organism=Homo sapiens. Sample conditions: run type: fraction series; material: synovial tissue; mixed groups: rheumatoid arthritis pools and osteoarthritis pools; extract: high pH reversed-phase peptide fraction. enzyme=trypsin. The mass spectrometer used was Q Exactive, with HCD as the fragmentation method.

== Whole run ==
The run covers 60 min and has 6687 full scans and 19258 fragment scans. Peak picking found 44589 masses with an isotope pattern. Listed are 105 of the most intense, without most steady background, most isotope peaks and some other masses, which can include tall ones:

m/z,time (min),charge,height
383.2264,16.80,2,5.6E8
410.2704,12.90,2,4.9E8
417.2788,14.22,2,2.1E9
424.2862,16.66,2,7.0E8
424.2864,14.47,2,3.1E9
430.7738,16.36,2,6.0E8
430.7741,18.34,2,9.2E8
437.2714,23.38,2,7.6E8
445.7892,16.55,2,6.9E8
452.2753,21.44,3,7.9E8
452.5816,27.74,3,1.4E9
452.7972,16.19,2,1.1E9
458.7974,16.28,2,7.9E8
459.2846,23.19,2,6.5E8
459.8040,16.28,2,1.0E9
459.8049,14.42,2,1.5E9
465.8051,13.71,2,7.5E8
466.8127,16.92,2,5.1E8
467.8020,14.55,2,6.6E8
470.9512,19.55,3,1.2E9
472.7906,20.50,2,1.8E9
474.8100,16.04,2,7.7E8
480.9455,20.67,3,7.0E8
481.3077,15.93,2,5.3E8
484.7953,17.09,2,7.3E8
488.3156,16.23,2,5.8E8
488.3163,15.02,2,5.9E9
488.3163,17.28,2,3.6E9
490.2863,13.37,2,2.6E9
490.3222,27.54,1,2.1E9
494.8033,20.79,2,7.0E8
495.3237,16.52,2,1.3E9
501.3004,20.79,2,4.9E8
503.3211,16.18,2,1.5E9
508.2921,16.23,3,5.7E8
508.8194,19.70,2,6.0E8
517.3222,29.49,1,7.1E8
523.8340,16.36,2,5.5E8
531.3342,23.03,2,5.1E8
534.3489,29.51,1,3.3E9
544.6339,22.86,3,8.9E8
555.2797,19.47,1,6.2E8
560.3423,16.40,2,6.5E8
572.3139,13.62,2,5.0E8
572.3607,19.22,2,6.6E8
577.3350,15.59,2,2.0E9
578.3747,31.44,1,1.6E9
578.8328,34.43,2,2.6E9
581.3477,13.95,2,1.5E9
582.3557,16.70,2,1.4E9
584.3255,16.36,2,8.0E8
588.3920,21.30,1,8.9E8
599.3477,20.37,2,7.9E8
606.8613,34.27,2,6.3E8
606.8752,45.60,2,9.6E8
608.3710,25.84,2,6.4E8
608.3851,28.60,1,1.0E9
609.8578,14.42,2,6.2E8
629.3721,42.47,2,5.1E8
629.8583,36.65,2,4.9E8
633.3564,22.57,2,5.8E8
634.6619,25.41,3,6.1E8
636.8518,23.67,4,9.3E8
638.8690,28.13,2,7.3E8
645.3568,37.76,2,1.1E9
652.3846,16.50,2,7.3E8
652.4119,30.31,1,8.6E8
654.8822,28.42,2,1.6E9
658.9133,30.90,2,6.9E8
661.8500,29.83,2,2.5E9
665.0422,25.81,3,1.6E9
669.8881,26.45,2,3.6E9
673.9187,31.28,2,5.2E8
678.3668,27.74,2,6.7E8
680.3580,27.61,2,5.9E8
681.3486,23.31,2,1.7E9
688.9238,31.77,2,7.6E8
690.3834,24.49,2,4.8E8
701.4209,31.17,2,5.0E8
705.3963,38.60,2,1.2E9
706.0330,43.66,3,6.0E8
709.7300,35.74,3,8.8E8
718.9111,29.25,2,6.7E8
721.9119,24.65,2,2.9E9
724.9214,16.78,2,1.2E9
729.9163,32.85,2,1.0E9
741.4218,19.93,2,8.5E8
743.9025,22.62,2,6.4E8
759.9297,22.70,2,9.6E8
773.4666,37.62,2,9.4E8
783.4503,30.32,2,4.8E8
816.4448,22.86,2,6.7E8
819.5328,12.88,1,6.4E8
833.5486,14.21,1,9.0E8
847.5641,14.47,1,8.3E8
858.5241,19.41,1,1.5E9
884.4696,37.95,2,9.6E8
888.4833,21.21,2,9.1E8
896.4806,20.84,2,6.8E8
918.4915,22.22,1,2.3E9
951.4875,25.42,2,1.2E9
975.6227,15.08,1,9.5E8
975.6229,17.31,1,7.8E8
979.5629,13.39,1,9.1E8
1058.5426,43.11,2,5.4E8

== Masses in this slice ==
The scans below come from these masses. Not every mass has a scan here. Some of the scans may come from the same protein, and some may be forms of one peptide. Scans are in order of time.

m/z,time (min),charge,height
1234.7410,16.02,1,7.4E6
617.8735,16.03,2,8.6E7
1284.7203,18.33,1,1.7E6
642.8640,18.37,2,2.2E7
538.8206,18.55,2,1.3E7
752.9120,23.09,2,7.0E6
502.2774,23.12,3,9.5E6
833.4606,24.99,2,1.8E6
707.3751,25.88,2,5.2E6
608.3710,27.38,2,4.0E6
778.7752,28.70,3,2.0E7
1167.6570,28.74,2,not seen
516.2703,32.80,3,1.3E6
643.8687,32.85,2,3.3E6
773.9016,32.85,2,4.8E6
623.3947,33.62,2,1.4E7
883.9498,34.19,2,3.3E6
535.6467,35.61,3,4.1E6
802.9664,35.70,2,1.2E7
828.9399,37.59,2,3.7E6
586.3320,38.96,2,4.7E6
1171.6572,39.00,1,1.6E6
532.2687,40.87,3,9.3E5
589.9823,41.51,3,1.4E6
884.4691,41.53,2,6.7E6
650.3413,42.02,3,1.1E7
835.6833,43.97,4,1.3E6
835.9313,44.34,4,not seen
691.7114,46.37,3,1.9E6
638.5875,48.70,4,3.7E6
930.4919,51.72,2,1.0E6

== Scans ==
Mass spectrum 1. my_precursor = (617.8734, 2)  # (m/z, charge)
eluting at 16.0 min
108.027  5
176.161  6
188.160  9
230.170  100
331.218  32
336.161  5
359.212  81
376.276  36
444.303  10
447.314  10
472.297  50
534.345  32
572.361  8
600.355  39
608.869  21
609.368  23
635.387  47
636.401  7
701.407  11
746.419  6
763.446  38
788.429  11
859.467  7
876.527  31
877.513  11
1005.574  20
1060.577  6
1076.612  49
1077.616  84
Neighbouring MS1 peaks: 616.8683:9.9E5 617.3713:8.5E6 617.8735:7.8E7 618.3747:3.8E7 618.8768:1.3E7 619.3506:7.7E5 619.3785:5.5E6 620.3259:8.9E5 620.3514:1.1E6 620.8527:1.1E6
Candidate sequences:
1. (+229.16)-EIQTSAK(+229.16) 0.99
Fragment matches:
230.170,whole tag
331.218,a1
359.212,b1
376.276,y1
444.303,a2
447.314,y2
472.297,b2
534.345,y3
572.361,a3
600.355,b3
608.869,prec-H2O^2+
609.368,prec-NH3^2+
635.387,y4
701.407,b4
746.419,y5-NH3
763.446,y5
788.429,b5
859.467,b6
876.527,y6

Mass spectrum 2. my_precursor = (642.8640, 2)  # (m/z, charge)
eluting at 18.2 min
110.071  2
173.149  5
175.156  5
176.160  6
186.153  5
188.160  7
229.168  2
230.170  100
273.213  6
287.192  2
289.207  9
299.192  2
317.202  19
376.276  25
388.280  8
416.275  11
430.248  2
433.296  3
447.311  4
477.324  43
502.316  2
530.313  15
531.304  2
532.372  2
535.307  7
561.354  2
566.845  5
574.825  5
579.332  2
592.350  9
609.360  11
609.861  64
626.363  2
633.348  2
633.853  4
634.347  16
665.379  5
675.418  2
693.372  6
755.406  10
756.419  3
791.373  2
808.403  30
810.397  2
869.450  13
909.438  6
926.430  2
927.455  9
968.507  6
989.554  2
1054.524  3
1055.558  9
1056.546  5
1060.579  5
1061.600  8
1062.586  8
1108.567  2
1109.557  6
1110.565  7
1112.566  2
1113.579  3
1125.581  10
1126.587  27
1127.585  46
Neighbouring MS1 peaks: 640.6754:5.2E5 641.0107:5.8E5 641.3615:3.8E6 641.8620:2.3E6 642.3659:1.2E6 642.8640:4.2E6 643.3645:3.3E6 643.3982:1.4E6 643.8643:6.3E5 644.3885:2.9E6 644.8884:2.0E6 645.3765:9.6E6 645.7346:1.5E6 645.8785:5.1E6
Candidate sequences:
1. (+229.16)-SVNYDTK(+229.16) 0.99
Fragment matches:
230.170,whole tag
289.207,a1
317.202,b1
376.276,y1
388.280,a2
416.275,b2
477.324,y2
502.316,a3
530.313,b3
592.350,y3
633.853,prec-H2O^2+
634.347,prec-NH3^2+
665.379,a4
693.372,b4
755.406,y4
791.373,b5-NH3
808.403,b5
869.450,y5
909.438,b6
968.507,y6

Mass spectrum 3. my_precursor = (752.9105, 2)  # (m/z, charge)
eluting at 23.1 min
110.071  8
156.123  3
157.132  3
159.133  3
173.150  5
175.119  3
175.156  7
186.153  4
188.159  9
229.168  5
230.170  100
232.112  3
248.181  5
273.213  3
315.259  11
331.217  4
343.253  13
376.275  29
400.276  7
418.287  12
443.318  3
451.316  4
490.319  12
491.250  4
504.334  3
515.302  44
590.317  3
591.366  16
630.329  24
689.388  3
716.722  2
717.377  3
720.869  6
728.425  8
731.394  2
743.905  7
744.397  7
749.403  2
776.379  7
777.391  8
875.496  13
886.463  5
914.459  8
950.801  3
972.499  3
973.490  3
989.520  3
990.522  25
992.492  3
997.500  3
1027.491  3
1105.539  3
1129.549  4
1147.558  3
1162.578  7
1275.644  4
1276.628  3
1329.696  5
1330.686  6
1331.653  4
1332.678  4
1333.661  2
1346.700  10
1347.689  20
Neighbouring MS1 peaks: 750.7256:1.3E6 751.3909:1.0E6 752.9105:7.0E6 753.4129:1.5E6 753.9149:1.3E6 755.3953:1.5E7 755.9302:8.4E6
Candidate sequences:
1. (+229.16)-LGN(+0.98)DFHTNK(+229.16) 0.99
Fragment matches:
110.071,immonium H
230.170,whole tag
315.259,a1
343.253,b1
376.275,y1
400.276,b2
490.319,y2
515.302,b3
591.366,y3
630.329,b4
728.425,y4
743.905,prec-H2O^2+
744.397,prec-NH3^2+
749.403,a5
777.391,b5
875.496,y5
886.463,a6
914.459,b6
973.490,y6-NH3
990.522,y6
997.500,b7-H2O
1105.539,y7
1129.549,b8
1162.578,y8

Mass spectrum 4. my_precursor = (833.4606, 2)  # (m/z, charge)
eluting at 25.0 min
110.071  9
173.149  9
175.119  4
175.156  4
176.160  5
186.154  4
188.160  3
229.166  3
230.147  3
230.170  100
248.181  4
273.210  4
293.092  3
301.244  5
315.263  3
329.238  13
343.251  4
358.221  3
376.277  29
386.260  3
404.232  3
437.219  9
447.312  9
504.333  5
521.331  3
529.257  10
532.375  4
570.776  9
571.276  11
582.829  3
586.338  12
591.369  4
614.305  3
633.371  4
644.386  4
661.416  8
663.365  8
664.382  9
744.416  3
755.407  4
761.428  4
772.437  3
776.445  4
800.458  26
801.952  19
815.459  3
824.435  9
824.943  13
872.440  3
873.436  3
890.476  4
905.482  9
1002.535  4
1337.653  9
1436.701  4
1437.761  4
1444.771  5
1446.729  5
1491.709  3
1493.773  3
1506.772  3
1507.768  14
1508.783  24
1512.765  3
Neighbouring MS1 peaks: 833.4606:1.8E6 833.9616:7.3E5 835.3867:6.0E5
Candidate sequences:
1. (+229.16)-SSFLPEDEK(+229.16)R 0.90
Fragment matches:
175.119,y1
230.170,whole tag
404.232,b2
532.375,y2
644.386,y3-NH3
661.416,y3
664.382,b4
761.428,b5
776.445,y4
824.943,prec-NH3^2+
890.476,b6
905.482,y5
1002.535,y6

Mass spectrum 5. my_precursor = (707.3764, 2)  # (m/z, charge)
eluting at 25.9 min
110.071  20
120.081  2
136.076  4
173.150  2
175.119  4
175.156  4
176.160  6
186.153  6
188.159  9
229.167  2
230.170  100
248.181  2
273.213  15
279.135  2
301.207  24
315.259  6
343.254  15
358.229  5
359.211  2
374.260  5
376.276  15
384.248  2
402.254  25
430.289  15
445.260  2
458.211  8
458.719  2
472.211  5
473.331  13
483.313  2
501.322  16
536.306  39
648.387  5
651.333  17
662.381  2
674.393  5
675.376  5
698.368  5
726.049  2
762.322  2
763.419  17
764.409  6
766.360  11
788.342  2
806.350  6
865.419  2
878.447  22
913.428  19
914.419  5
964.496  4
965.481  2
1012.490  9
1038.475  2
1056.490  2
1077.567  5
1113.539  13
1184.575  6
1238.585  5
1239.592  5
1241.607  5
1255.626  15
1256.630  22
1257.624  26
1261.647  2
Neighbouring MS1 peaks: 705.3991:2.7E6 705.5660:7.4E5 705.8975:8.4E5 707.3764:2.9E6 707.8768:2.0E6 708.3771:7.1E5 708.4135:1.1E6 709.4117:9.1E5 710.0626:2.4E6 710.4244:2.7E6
Candidate sequences:
1. (+229.16)-ATVFDDC(+57.02)K(+229.16) 0.99
Fragment matches:
120.081,immonium F
230.170,whole tag
273.213,a1
301.207,b1
374.260,a2
376.276,y1
384.248,b2-H2O
402.254,b2
473.331,a3
483.313,b3-H2O
501.322,b3
536.306,y2
648.387,b4
651.333,y3
698.368,prec-H2O^2+
763.419,b5
766.360,y4
878.447,b6
913.428,y5
1012.490,y6
1038.475,b7
1113.539,y7

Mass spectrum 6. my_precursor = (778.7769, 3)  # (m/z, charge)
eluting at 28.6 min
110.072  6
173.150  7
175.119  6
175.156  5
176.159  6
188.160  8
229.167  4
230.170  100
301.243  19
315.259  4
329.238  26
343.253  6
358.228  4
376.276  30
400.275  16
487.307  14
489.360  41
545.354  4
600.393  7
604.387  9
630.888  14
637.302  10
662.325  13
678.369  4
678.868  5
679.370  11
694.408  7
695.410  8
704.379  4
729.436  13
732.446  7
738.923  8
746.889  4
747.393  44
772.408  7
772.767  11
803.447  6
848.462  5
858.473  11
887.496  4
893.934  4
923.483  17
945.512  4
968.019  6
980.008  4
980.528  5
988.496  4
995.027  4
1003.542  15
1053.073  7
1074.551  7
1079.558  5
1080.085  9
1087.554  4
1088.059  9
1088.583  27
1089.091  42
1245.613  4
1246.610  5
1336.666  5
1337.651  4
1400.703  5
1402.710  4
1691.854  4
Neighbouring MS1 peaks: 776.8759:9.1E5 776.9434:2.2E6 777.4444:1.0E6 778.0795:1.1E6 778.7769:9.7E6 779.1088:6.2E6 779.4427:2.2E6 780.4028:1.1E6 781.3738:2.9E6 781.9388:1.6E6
Candidate sequences:
1. (+229.16)-VASLEESEGNK(+229.16)QDLK(+229.16) 0.99
Fragment matches:
230.170,whole tag
301.243,a1
329.238,b1
376.276,y1
400.275,b2
487.307,b3
489.360,y2
545.354,y5^2+
600.393,b4
604.387,y3
630.888,y7^2+
695.410,y8^2+
729.436,b5
732.446,y4
738.923,y9^2+
772.767,prec-H2O^3+
803.447,y10^2+
858.473,b6
923.483,b13^2+
945.512,b7
968.019,y13^2+
995.027,y14-NH3^2+
1003.542,y14^2+
1074.551,b8
1245.613,b10
1246.610,b10 M+1

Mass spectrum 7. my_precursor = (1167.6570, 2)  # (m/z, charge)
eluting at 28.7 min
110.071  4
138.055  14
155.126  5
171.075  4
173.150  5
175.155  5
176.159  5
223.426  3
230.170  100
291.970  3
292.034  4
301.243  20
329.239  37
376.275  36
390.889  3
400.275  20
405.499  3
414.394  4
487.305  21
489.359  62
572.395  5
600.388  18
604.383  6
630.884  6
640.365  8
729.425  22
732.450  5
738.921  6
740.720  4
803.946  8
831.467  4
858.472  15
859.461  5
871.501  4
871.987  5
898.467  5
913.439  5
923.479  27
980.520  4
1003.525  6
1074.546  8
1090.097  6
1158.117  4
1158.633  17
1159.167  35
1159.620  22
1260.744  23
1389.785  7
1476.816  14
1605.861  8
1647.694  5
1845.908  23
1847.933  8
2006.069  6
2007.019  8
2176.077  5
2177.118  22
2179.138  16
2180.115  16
The same neutral mass as scan 6, in a different charge state and at about the same time. Recurring here: scan 6's b13^2+, y1, y2, y3, y4, y7^2+, y9^2+ and y14^2+.
Candidate sequences:
1. (+229.16)-VASLEESEGNK(+229.16)QDLK(+229.16) 0.99
Fragment matches:
230.170,whole tag
301.243,a1
329.239,b1
376.275,y1
400.275,b2
487.305,b3
489.359,y2
572.395,a4
600.388,b4
604.383,y3
630.884,y7^2+
729.425,b5
732.450,y4
738.921,y9^2+
858.472,b6
859.461,y11-NH3^2+
923.479,b13^2+
1003.525,y14^2+
1074.546,b8
1158.633,prec-H2O^2+
1260.744,y7
1389.785,y8
1476.816,y9
1605.861,y10
2006.069,y14

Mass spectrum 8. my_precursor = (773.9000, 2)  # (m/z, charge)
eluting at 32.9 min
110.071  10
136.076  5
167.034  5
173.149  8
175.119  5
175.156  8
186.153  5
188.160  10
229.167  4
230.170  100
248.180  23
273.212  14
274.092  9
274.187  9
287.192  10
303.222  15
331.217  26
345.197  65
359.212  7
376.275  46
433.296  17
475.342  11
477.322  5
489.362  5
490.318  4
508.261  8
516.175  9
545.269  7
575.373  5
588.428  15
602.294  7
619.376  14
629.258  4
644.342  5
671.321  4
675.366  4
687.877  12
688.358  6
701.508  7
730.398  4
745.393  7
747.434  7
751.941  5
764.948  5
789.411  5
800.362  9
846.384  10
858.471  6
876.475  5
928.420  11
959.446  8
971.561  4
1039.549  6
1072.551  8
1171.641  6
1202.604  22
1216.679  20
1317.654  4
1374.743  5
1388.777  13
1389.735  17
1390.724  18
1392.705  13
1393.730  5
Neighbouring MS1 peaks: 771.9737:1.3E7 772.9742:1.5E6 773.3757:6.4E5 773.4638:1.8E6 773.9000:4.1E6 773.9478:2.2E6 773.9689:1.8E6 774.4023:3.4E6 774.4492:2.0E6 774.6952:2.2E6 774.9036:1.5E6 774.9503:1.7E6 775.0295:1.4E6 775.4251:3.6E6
Candidate sequences:
1. (+229.16)-N(+0.98)YYEQWGK(+229.16) 0.99
Fragment matches:
136.076,immonium Y
230.170,whole tag
345.197,b1
376.275,y1
433.296,y2
508.261,b2
619.376,y3
671.321,b3
747.434,y4
800.362,b4
858.471,y5-H2O
876.475,y5
928.420,b5
1039.549,y6
1202.604,y7

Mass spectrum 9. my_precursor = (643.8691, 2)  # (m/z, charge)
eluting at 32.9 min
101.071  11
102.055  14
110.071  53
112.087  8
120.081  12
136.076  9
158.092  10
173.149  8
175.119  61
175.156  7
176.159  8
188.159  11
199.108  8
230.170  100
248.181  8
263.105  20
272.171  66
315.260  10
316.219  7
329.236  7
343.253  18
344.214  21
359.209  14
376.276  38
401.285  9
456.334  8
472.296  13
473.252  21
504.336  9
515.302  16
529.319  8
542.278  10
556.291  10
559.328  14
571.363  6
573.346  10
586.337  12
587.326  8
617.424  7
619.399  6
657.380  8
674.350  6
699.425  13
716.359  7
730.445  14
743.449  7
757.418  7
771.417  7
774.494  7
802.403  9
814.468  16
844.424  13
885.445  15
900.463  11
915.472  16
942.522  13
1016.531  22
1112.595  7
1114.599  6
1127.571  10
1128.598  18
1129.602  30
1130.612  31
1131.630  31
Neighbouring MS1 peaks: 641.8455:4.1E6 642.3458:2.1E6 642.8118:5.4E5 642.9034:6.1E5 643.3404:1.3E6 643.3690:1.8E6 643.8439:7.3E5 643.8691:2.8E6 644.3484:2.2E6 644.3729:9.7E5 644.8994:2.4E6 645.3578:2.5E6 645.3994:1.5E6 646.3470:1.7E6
Candidate sequences:
1. (+229.16)-AGDLANELVR 0.99
Fragment matches:
102.055,immonium E
112.087,immonium R-NH3
158.092,y1-NH3
175.119,y1
230.170,whole tag
473.252,b3
586.337,b4
657.380,b5
771.417,b6
814.468,y7
900.463,b7
1112.595,b9

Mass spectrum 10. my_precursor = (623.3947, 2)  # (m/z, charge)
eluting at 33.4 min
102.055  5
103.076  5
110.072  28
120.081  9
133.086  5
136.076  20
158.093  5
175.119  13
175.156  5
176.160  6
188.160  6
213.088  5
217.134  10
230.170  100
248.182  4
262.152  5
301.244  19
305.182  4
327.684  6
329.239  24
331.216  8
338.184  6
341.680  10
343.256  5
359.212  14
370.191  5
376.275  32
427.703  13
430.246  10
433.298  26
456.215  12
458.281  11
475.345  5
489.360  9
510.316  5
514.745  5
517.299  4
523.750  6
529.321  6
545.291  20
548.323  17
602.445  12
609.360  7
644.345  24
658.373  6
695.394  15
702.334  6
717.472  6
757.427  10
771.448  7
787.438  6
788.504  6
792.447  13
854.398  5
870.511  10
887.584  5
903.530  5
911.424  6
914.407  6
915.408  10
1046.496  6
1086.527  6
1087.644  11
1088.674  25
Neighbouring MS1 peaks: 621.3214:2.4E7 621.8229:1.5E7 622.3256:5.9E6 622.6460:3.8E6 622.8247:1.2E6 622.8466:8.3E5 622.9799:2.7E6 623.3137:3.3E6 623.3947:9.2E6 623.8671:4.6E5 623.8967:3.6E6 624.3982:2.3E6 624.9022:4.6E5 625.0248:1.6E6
Candidate sequences:
1. (+229.16)-EAVDILK(+229.16) 0.95
Fragment matches:
102.055,immonium E
230.170,whole tag
331.216,a1
359.212,b1
376.275,y1
430.246,b2
489.360,y2
529.321,b3
602.445,y3
644.345,b4
717.472,y4
757.427,b5
870.511,b6
887.584,y6

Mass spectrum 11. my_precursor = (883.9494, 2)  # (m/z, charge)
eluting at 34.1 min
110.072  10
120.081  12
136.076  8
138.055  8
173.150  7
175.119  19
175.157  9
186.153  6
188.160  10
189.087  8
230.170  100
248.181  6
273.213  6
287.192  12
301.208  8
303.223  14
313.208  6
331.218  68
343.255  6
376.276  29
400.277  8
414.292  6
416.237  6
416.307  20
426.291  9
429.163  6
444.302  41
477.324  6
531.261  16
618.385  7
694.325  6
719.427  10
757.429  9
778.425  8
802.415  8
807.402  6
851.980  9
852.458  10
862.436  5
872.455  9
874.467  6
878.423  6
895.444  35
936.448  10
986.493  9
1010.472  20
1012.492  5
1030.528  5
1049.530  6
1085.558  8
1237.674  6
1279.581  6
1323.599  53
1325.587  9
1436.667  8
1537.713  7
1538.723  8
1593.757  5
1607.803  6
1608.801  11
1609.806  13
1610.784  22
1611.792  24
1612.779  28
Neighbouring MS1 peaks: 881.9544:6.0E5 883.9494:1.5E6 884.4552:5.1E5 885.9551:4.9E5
Candidate sequences:
1. (+229.16)-TIPTDDNVVC(+57.02)FTR 0.99
Fragment matches:
120.081,immonium F
175.119,y1
230.170,whole tag
303.223,a1
331.218,b1
416.307,a2
426.291,b2-H2O
429.163,PTDD internal
444.302,b2
757.429,b5
872.455,b6
878.423,y7-NH3
895.444,y7
986.493,b7
1010.472,y8
1085.558,b8
1323.599,y11

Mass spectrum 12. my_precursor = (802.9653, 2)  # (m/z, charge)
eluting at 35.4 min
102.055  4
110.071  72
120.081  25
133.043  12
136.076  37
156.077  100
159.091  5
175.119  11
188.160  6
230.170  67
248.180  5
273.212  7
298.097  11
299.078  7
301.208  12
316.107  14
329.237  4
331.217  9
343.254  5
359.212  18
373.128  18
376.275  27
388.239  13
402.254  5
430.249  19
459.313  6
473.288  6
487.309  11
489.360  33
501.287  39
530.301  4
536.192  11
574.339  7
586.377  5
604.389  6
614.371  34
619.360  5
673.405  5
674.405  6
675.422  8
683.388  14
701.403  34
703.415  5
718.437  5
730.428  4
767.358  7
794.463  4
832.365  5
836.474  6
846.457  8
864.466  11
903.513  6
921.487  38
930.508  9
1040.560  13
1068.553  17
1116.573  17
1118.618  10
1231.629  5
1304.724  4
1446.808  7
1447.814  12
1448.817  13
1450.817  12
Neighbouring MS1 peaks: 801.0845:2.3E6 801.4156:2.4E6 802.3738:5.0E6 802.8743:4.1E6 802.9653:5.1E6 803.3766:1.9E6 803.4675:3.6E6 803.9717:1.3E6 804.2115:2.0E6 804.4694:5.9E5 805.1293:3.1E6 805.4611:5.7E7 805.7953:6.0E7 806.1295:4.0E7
Candidate sequences:
1. (+229.16)-ASVSQVEADLK(+229.16) 0.99
Fragment matches:
102.055,immonium E
230.170,whole tag
273.212,a1
301.208,b1
376.275,y1
388.239,b2
459.313,a3
487.309,b3
489.360,y2
574.339,b4
586.377,y3-H2O
604.389,y3
675.422,y4
930.508,b7
1116.573,b9
1118.618,y8
1304.724,y10

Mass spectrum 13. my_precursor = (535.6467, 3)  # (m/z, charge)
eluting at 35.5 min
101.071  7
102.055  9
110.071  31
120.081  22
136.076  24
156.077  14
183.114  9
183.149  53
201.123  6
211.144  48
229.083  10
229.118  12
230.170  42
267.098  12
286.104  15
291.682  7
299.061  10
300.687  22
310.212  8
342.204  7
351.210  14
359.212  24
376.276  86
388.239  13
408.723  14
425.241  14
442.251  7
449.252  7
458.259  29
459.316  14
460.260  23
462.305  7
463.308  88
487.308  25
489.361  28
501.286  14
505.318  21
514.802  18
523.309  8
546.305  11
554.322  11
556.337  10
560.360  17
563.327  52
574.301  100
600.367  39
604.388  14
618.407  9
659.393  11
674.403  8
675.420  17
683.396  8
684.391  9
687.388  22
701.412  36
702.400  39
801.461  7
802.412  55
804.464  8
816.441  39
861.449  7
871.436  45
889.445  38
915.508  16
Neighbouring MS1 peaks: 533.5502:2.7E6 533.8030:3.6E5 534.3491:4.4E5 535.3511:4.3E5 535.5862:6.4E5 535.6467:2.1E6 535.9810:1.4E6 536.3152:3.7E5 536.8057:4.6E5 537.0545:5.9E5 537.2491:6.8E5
The same neutral mass as scan 12, at another charge and at about the same time. Shared peaks include that scan's b2, b3, y1, y2, y3 and y4.
Candidate sequences:
1. (+229.16)-ASVSQVEADLK(+229.16) 0.99
Fragment matches:
101.071,immonium Q
102.055,immonium E
230.170,whole tag
376.276,y1
388.239,b2
459.316,a3
487.308,b3
489.361,y2
556.337,b4-H2O
604.388,y3
674.403,a5
675.420,y4
684.391,b5-H2O
702.400,b5
801.461,b6
804.464,y5

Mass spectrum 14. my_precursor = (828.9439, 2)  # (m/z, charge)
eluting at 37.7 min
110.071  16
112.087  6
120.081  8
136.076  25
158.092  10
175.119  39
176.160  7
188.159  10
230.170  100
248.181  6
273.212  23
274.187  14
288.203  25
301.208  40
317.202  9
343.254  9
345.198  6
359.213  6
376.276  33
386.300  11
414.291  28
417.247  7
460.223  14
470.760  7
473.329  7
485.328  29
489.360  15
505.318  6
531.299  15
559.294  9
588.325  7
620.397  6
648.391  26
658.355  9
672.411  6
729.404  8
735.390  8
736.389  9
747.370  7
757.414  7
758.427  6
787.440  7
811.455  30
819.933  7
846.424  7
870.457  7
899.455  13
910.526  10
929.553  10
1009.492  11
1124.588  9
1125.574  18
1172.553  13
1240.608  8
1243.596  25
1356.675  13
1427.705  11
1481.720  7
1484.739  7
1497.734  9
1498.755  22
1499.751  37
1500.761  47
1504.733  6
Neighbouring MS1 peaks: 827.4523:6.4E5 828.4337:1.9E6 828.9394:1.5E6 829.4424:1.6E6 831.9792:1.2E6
Candidate sequences:
1. (+229.16)-AIAYYVSNEELR 0.99
Fragment matches:
112.087,immonium R-NH3
136.076,immonium Y
158.092,y1-NH3
175.119,y1
230.170,whole tag
273.212,a1
288.203,y2
301.208,b1
386.300,a2
414.291,b2
417.247,y3
485.328,b3
620.397,a4
648.391,b4
747.370,y6
811.455,b5
819.933,prec-H2O^2+
846.424,y7
910.526,b6
1009.492,y8
1172.553,y9
1243.596,y10
1356.675,y11

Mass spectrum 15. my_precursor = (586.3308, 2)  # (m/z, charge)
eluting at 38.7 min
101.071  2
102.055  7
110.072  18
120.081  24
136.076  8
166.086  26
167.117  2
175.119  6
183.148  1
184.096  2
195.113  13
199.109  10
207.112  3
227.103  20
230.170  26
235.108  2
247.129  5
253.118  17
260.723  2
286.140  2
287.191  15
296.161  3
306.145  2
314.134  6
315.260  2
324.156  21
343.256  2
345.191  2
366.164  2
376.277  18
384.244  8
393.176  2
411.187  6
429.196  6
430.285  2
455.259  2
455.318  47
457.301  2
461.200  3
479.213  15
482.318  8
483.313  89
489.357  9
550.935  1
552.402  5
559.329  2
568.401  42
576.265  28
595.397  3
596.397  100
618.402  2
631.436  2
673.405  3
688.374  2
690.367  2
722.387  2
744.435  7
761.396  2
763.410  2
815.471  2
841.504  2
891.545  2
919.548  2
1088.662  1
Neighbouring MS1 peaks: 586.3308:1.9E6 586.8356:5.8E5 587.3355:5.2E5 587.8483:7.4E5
Candidate sequences:
1. (+229.16)-GPVLPPESF 0.99
Fragment matches:
102.055,immonium E
120.081,immonium F
166.086,y1
167.117,PP-CO internal
195.113,PP internal
199.109,PE-CO internal
227.103,PE internal
230.170,whole tag
235.108,y2-H2O
253.118,y2
287.191,b1
306.145,PPE-H2O internal
314.134,PES internal
324.156,PPE internal
384.244,b2
411.187,PPES internal
455.318,a3
461.200,y4-H2O
479.213,y4
483.313,b3
568.401,a4
576.265,y5
596.397,b4
891.545,a7
919.548,b7

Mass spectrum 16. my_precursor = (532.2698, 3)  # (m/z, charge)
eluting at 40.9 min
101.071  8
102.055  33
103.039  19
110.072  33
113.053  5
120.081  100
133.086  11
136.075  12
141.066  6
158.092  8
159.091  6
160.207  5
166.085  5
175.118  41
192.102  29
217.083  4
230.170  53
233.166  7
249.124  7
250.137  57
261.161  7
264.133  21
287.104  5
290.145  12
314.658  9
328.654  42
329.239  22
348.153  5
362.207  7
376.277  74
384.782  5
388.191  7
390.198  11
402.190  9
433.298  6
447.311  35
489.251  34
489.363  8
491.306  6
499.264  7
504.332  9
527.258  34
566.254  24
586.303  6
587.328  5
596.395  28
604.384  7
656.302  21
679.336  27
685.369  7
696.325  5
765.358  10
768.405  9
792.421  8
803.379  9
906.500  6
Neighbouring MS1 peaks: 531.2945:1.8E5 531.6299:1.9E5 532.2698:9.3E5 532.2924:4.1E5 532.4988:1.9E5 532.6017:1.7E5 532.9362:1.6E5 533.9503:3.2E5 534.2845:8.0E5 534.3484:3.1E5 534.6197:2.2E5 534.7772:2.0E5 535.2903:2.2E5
Candidate sequences:
1. (+229.16)-C(+57.02)HEFLIFEDR 0.99
Fragment matches:
102.055,immonium E
110.072,immonium H
120.081,immonium F
158.092,y1-NH3
175.118,y1
230.170,whole tag
233.166,FL-CO internal
261.161,FL internal
264.133,b2^2+
290.145,y2
328.654,b3^2+
362.207,a1
390.198,b1
402.190,b4^2+
499.264,a2
527.258,b2
566.254,y4
656.302,b3
679.336,y5
792.421,y6
803.379,b4

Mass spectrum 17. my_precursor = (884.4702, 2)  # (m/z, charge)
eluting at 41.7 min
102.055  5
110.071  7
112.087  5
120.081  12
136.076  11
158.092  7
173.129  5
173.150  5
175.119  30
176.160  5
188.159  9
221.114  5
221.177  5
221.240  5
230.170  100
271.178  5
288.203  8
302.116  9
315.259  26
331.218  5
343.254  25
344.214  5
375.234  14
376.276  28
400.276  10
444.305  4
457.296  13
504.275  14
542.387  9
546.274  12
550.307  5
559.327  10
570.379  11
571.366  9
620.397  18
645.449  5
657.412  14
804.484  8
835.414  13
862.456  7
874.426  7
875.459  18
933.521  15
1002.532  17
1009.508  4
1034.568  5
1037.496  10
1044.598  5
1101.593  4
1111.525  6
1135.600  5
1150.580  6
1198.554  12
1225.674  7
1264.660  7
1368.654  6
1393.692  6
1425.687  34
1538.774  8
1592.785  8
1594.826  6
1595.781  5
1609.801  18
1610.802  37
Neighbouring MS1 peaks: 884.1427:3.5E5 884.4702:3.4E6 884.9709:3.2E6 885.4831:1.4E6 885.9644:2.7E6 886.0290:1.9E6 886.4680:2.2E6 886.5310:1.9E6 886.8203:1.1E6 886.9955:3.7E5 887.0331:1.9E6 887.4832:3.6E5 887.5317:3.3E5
Candidate sequences:
1. (+229.16)-IGGLSFETTEESLR 0.99
Fragment matches:
102.055,immonium E
112.087,immonium R-NH3
120.081,immonium F
158.092,y1-NH3
175.119,y1
230.170,whole tag
271.178,y2-NH3
288.203,y2
315.259,a1
343.254,b1
375.234,y3
400.276,b2
457.296,b3
504.275,y4
542.387,a4
570.379,b4
657.412,b5
804.484,b6
835.414,y7
875.459,prec-H2O^2+
933.521,b7
1034.568,b8
1111.525,y9
1198.554,y10
1264.660,b10
1368.654,y12
1393.692,b11
1425.687,y13

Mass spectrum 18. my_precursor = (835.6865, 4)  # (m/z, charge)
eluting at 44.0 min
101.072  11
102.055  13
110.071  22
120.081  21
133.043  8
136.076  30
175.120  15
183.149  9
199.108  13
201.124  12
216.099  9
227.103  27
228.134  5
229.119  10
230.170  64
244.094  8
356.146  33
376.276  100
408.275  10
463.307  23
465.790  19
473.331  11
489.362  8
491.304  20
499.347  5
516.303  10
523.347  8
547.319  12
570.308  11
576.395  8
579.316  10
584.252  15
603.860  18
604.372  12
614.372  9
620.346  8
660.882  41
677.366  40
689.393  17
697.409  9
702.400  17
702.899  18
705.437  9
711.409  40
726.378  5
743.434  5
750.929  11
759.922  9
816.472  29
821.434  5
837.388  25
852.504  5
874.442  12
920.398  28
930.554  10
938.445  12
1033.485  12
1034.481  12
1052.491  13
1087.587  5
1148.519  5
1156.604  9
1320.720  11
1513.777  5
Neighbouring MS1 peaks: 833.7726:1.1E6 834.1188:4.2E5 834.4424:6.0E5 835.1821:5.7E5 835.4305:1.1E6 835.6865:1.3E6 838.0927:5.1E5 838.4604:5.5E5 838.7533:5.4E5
Candidate sequences:
1. (+229.16)-K(+229.16)LDDYLNTPLPEEIDANTC(+57.02)GEDK(+229.16) selected as M+2 0.99
Fragment matches:
102.055,immonium E
133.043,immonium C(cam)
136.076,immonium Y
199.108,TP internal
201.124,LD-CO internal
216.099,NT internal
227.103,PE internal
228.134,LN internal
229.119,LD internal
230.170,whole tag
356.146,PEE internal
376.276,y1
408.275,b3^2+
465.790,b4^2+
491.304,y2
547.319,b5^2+
584.252,PEEID internal
603.860,b6^2+
620.346,y3
660.882,b7^2+
677.366,y4
702.400,b8-H2O^2+
702.899,b8-NH3^2+
711.409,b8^2+
750.929,b9-H2O^2+
759.922,b9^2+
816.472,b10^2+
837.388,y5
930.554,b4
938.445,y6
1034.481,y7-H2O
1052.491,y7

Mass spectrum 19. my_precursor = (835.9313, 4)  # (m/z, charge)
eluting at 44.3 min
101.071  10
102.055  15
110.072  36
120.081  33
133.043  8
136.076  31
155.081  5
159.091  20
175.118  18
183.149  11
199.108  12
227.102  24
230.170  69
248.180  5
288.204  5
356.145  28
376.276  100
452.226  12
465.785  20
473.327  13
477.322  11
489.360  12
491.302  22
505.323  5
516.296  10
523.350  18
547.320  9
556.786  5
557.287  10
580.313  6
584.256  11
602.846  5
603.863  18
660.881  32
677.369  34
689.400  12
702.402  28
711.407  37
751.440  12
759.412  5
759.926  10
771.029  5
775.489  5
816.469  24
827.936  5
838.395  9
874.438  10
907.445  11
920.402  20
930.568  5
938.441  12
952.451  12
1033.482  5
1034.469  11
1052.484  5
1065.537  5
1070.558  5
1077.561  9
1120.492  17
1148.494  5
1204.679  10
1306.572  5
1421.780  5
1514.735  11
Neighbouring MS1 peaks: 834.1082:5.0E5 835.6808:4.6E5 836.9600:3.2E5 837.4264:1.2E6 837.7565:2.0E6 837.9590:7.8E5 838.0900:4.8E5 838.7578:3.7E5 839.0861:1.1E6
Candidate sequences:
1. (+229.16)-K(+229.16)LDDYLNTPLPEEIDANTC(+57.02)GEDK(+229.16) selected as M+3 0.90
2. (+229.16)-K(+229.16)LDDYLNTPLPEEIDAN(+0.98)TC(+57.02)GEDK(+229.16) selected as M+2 0.05
Either deamidation, or the instrument picked a heavier isotope.
Fragment matches (first sequence):
102.055,immonium E
133.043,immonium C(cam)
136.076,immonium Y
199.108,TP internal
227.102,PE internal
230.170,whole tag
356.145,PEE internal
376.276,y1
465.785,b4^2+
491.302,y2
547.320,b5^2+
584.256,PEEID internal
603.863,b6^2+
660.881,b7^2+
677.369,y4
702.402,b8-H2O^2+
711.407,b8^2+
759.926,b9^2+
816.469,b10^2+
930.568,b4
938.441,y6
1034.469,y7-H2O
1052.484,y7
1421.780,b8

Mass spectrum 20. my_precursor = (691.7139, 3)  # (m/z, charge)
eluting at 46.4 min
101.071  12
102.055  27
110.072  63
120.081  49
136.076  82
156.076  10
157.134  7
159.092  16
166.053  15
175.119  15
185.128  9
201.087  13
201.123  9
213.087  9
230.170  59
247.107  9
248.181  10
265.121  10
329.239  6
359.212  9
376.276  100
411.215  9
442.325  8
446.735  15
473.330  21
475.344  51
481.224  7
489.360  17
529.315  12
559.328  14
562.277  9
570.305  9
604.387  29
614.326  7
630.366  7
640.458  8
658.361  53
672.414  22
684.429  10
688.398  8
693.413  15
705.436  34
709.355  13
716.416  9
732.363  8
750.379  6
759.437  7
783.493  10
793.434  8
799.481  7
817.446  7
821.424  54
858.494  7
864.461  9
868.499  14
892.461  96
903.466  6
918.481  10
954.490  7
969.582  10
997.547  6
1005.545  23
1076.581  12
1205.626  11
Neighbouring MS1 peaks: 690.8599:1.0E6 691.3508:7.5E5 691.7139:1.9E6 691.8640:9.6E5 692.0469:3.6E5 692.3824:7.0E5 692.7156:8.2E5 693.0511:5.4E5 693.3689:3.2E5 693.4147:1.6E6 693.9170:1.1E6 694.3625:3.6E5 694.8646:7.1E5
Candidate sequences:
1. (+229.16)-ELGEYALAEYTEVK(+229.16) 0.90
Fragment matches:
102.055,immonium E
136.076,immonium Y
157.134,AL-CO internal
185.128,AL internal
201.087,AE internal
230.170,whole tag
247.107,YT-H2O internal
265.121,YT internal
359.212,b1
376.276,y1
475.344,y2
529.315,b3
604.387,y3
630.366,a4
658.361,b4
705.436,y4
793.434,a5
821.424,b5
864.461,a6
868.499,y5
892.461,b6
997.547,y6
1005.545,b7
1076.581,b8
1205.626,b9

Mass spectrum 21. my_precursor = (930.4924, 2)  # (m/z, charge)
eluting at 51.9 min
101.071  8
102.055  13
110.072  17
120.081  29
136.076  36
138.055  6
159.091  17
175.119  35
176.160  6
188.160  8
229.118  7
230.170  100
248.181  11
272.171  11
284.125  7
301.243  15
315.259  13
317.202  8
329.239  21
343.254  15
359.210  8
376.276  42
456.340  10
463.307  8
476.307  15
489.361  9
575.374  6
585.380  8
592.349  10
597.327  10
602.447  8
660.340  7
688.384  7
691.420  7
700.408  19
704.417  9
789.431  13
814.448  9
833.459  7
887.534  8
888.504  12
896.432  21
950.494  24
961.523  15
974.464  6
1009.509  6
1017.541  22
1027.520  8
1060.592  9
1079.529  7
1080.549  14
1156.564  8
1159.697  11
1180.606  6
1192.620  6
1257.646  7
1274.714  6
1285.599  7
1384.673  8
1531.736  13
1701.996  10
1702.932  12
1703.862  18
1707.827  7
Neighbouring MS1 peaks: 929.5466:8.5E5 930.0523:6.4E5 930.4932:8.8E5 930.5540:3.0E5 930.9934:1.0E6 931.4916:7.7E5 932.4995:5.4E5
Candidate sequences:
1. (+229.16)-VFVEEQVYSEFVR 0.99
Fragment matches:
101.071,immonium Q
102.055,immonium E
120.081,immonium F
136.076,immonium Y
175.119,y1
230.170,whole tag
301.243,a1
329.239,b1
476.307,b2
575.374,b3
704.417,b4
833.459,b5
961.523,b6
1009.509,y8-H2O
1027.520,y8
1060.592,b7
1156.564,y9
1285.599,y10
1384.673,y11
1531.736,y12

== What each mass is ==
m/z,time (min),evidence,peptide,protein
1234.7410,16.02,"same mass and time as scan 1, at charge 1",(+229.16)-EIQTSAK(+229.16),CKAP4
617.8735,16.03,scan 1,(+229.16)-EIQTSAK(+229.16),CKAP4
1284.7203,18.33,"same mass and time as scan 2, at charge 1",(+229.16)-SVNYDTK(+229.16),LAMP1
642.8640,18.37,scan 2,(+229.16)-SVNYDTK(+229.16),LAMP1
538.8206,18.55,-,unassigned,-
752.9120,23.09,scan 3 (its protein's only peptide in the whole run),(+229.16)-LGN(+0.98)DFHTNK(+229.16),RPS17 (rests on one peptide)
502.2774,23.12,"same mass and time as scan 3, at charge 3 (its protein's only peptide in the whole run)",(+229.16)-LGN(+0.98)DFHTNK(+229.16),RPS17 (rests on one peptide)
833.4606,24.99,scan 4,(+229.16)-SSFLPEDEK(+229.16)R,ADA
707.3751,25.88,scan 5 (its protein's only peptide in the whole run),(+229.16)-ATVFDDC(+57.02)K(+229.16),STXBP3 (rests on one peptide)
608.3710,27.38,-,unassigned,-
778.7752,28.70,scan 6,(+229.16)-VASLEESEGNK(+229.16)QDLK(+229.16),CKAP4
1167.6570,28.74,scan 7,(+229.16)-VASLEESEGNK(+229.16)QDLK(+229.16),CKAP4
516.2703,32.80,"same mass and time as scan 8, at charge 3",(+229.16)-N(+0.98)YYEQWGK(+229.16),HNRNPA2B1
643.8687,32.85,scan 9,(+229.16)-AGDLANELVR,TNS3
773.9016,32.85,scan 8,(+229.16)-N(+0.98)YYEQWGK(+229.16),HNRNPA2B1
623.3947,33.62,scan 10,(+229.16)-EAVDILK(+229.16),ADA
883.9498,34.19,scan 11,(+229.16)-TIPTDDNVVC(+57.02)FTR,ALDH1A3
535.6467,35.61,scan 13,(+229.16)-ASVSQVEADLK(+229.16),CKAP4
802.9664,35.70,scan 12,(+229.16)-ASVSQVEADLK(+229.16),CKAP4
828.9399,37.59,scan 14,(+229.16)-AIAYYVSNEELR,EEF1G
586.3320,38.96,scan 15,(+229.16)-GPVLPPESF,PCOLCE
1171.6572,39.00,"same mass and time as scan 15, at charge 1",(+229.16)-GPVLPPESF,PCOLCE
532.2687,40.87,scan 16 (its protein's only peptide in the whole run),(+229.16)-C(+57.02)HEFLIFEDR,UMPS (rests on one peptide)
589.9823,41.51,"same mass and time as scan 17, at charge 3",(+229.16)-IGGLSFETTEESLR,HNRNPA2B1
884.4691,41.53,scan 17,(+229.16)-IGGLSFETTEESLR,HNRNPA2B1
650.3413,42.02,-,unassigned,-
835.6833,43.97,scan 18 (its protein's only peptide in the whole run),(+229.16)-K(+229.16)LDDYLNTPLPEEIDANTC(+57.02)GEDK(+229.16) selected as M+2,CLIC5 (rests on one peptide)
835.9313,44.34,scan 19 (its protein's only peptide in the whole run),(+229.16)-K(+229.16)LDDYLNTPLPEEIDANTC(+57.02)GEDK(+229.16) selected as M+3,CLIC5 (rests on one peptide)
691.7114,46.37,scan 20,(+229.16)-ELGEYALAEYTEVK(+229.16),ALDH1A3
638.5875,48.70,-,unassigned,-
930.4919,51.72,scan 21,(+229.16)-VFVEEQVYSEFVR,ALDH1A3

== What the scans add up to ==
- Scans 1, 6, 7, 12 and 13: 3 peptides of Cytoskeleton-associated protein 4 (CKAP4, Q07065). These scans cover residues 273-287, 295-301 and 541-551 of its 602 residues.
- Scans 4 and 10: 2 peptides of Adenosine deaminase (ADA, P00813). These scans cover residues 226-232 and 332-341 of its 363 residues.
- Scans 8 and 17: 2 peptides of Heterogeneous nuclear ribonucleoproteins A2/B1 (HNRNPA2B1, P22626). These scans cover residues 25-46 of its 353 residues.
- Scans 11, 20 and 21: 3 peptides of Retinaldehyde dehydrogenase 3 (ALDH1A3, P47895). These scans cover residues 155-167, 320-332 and 488-501 of its 512 residues.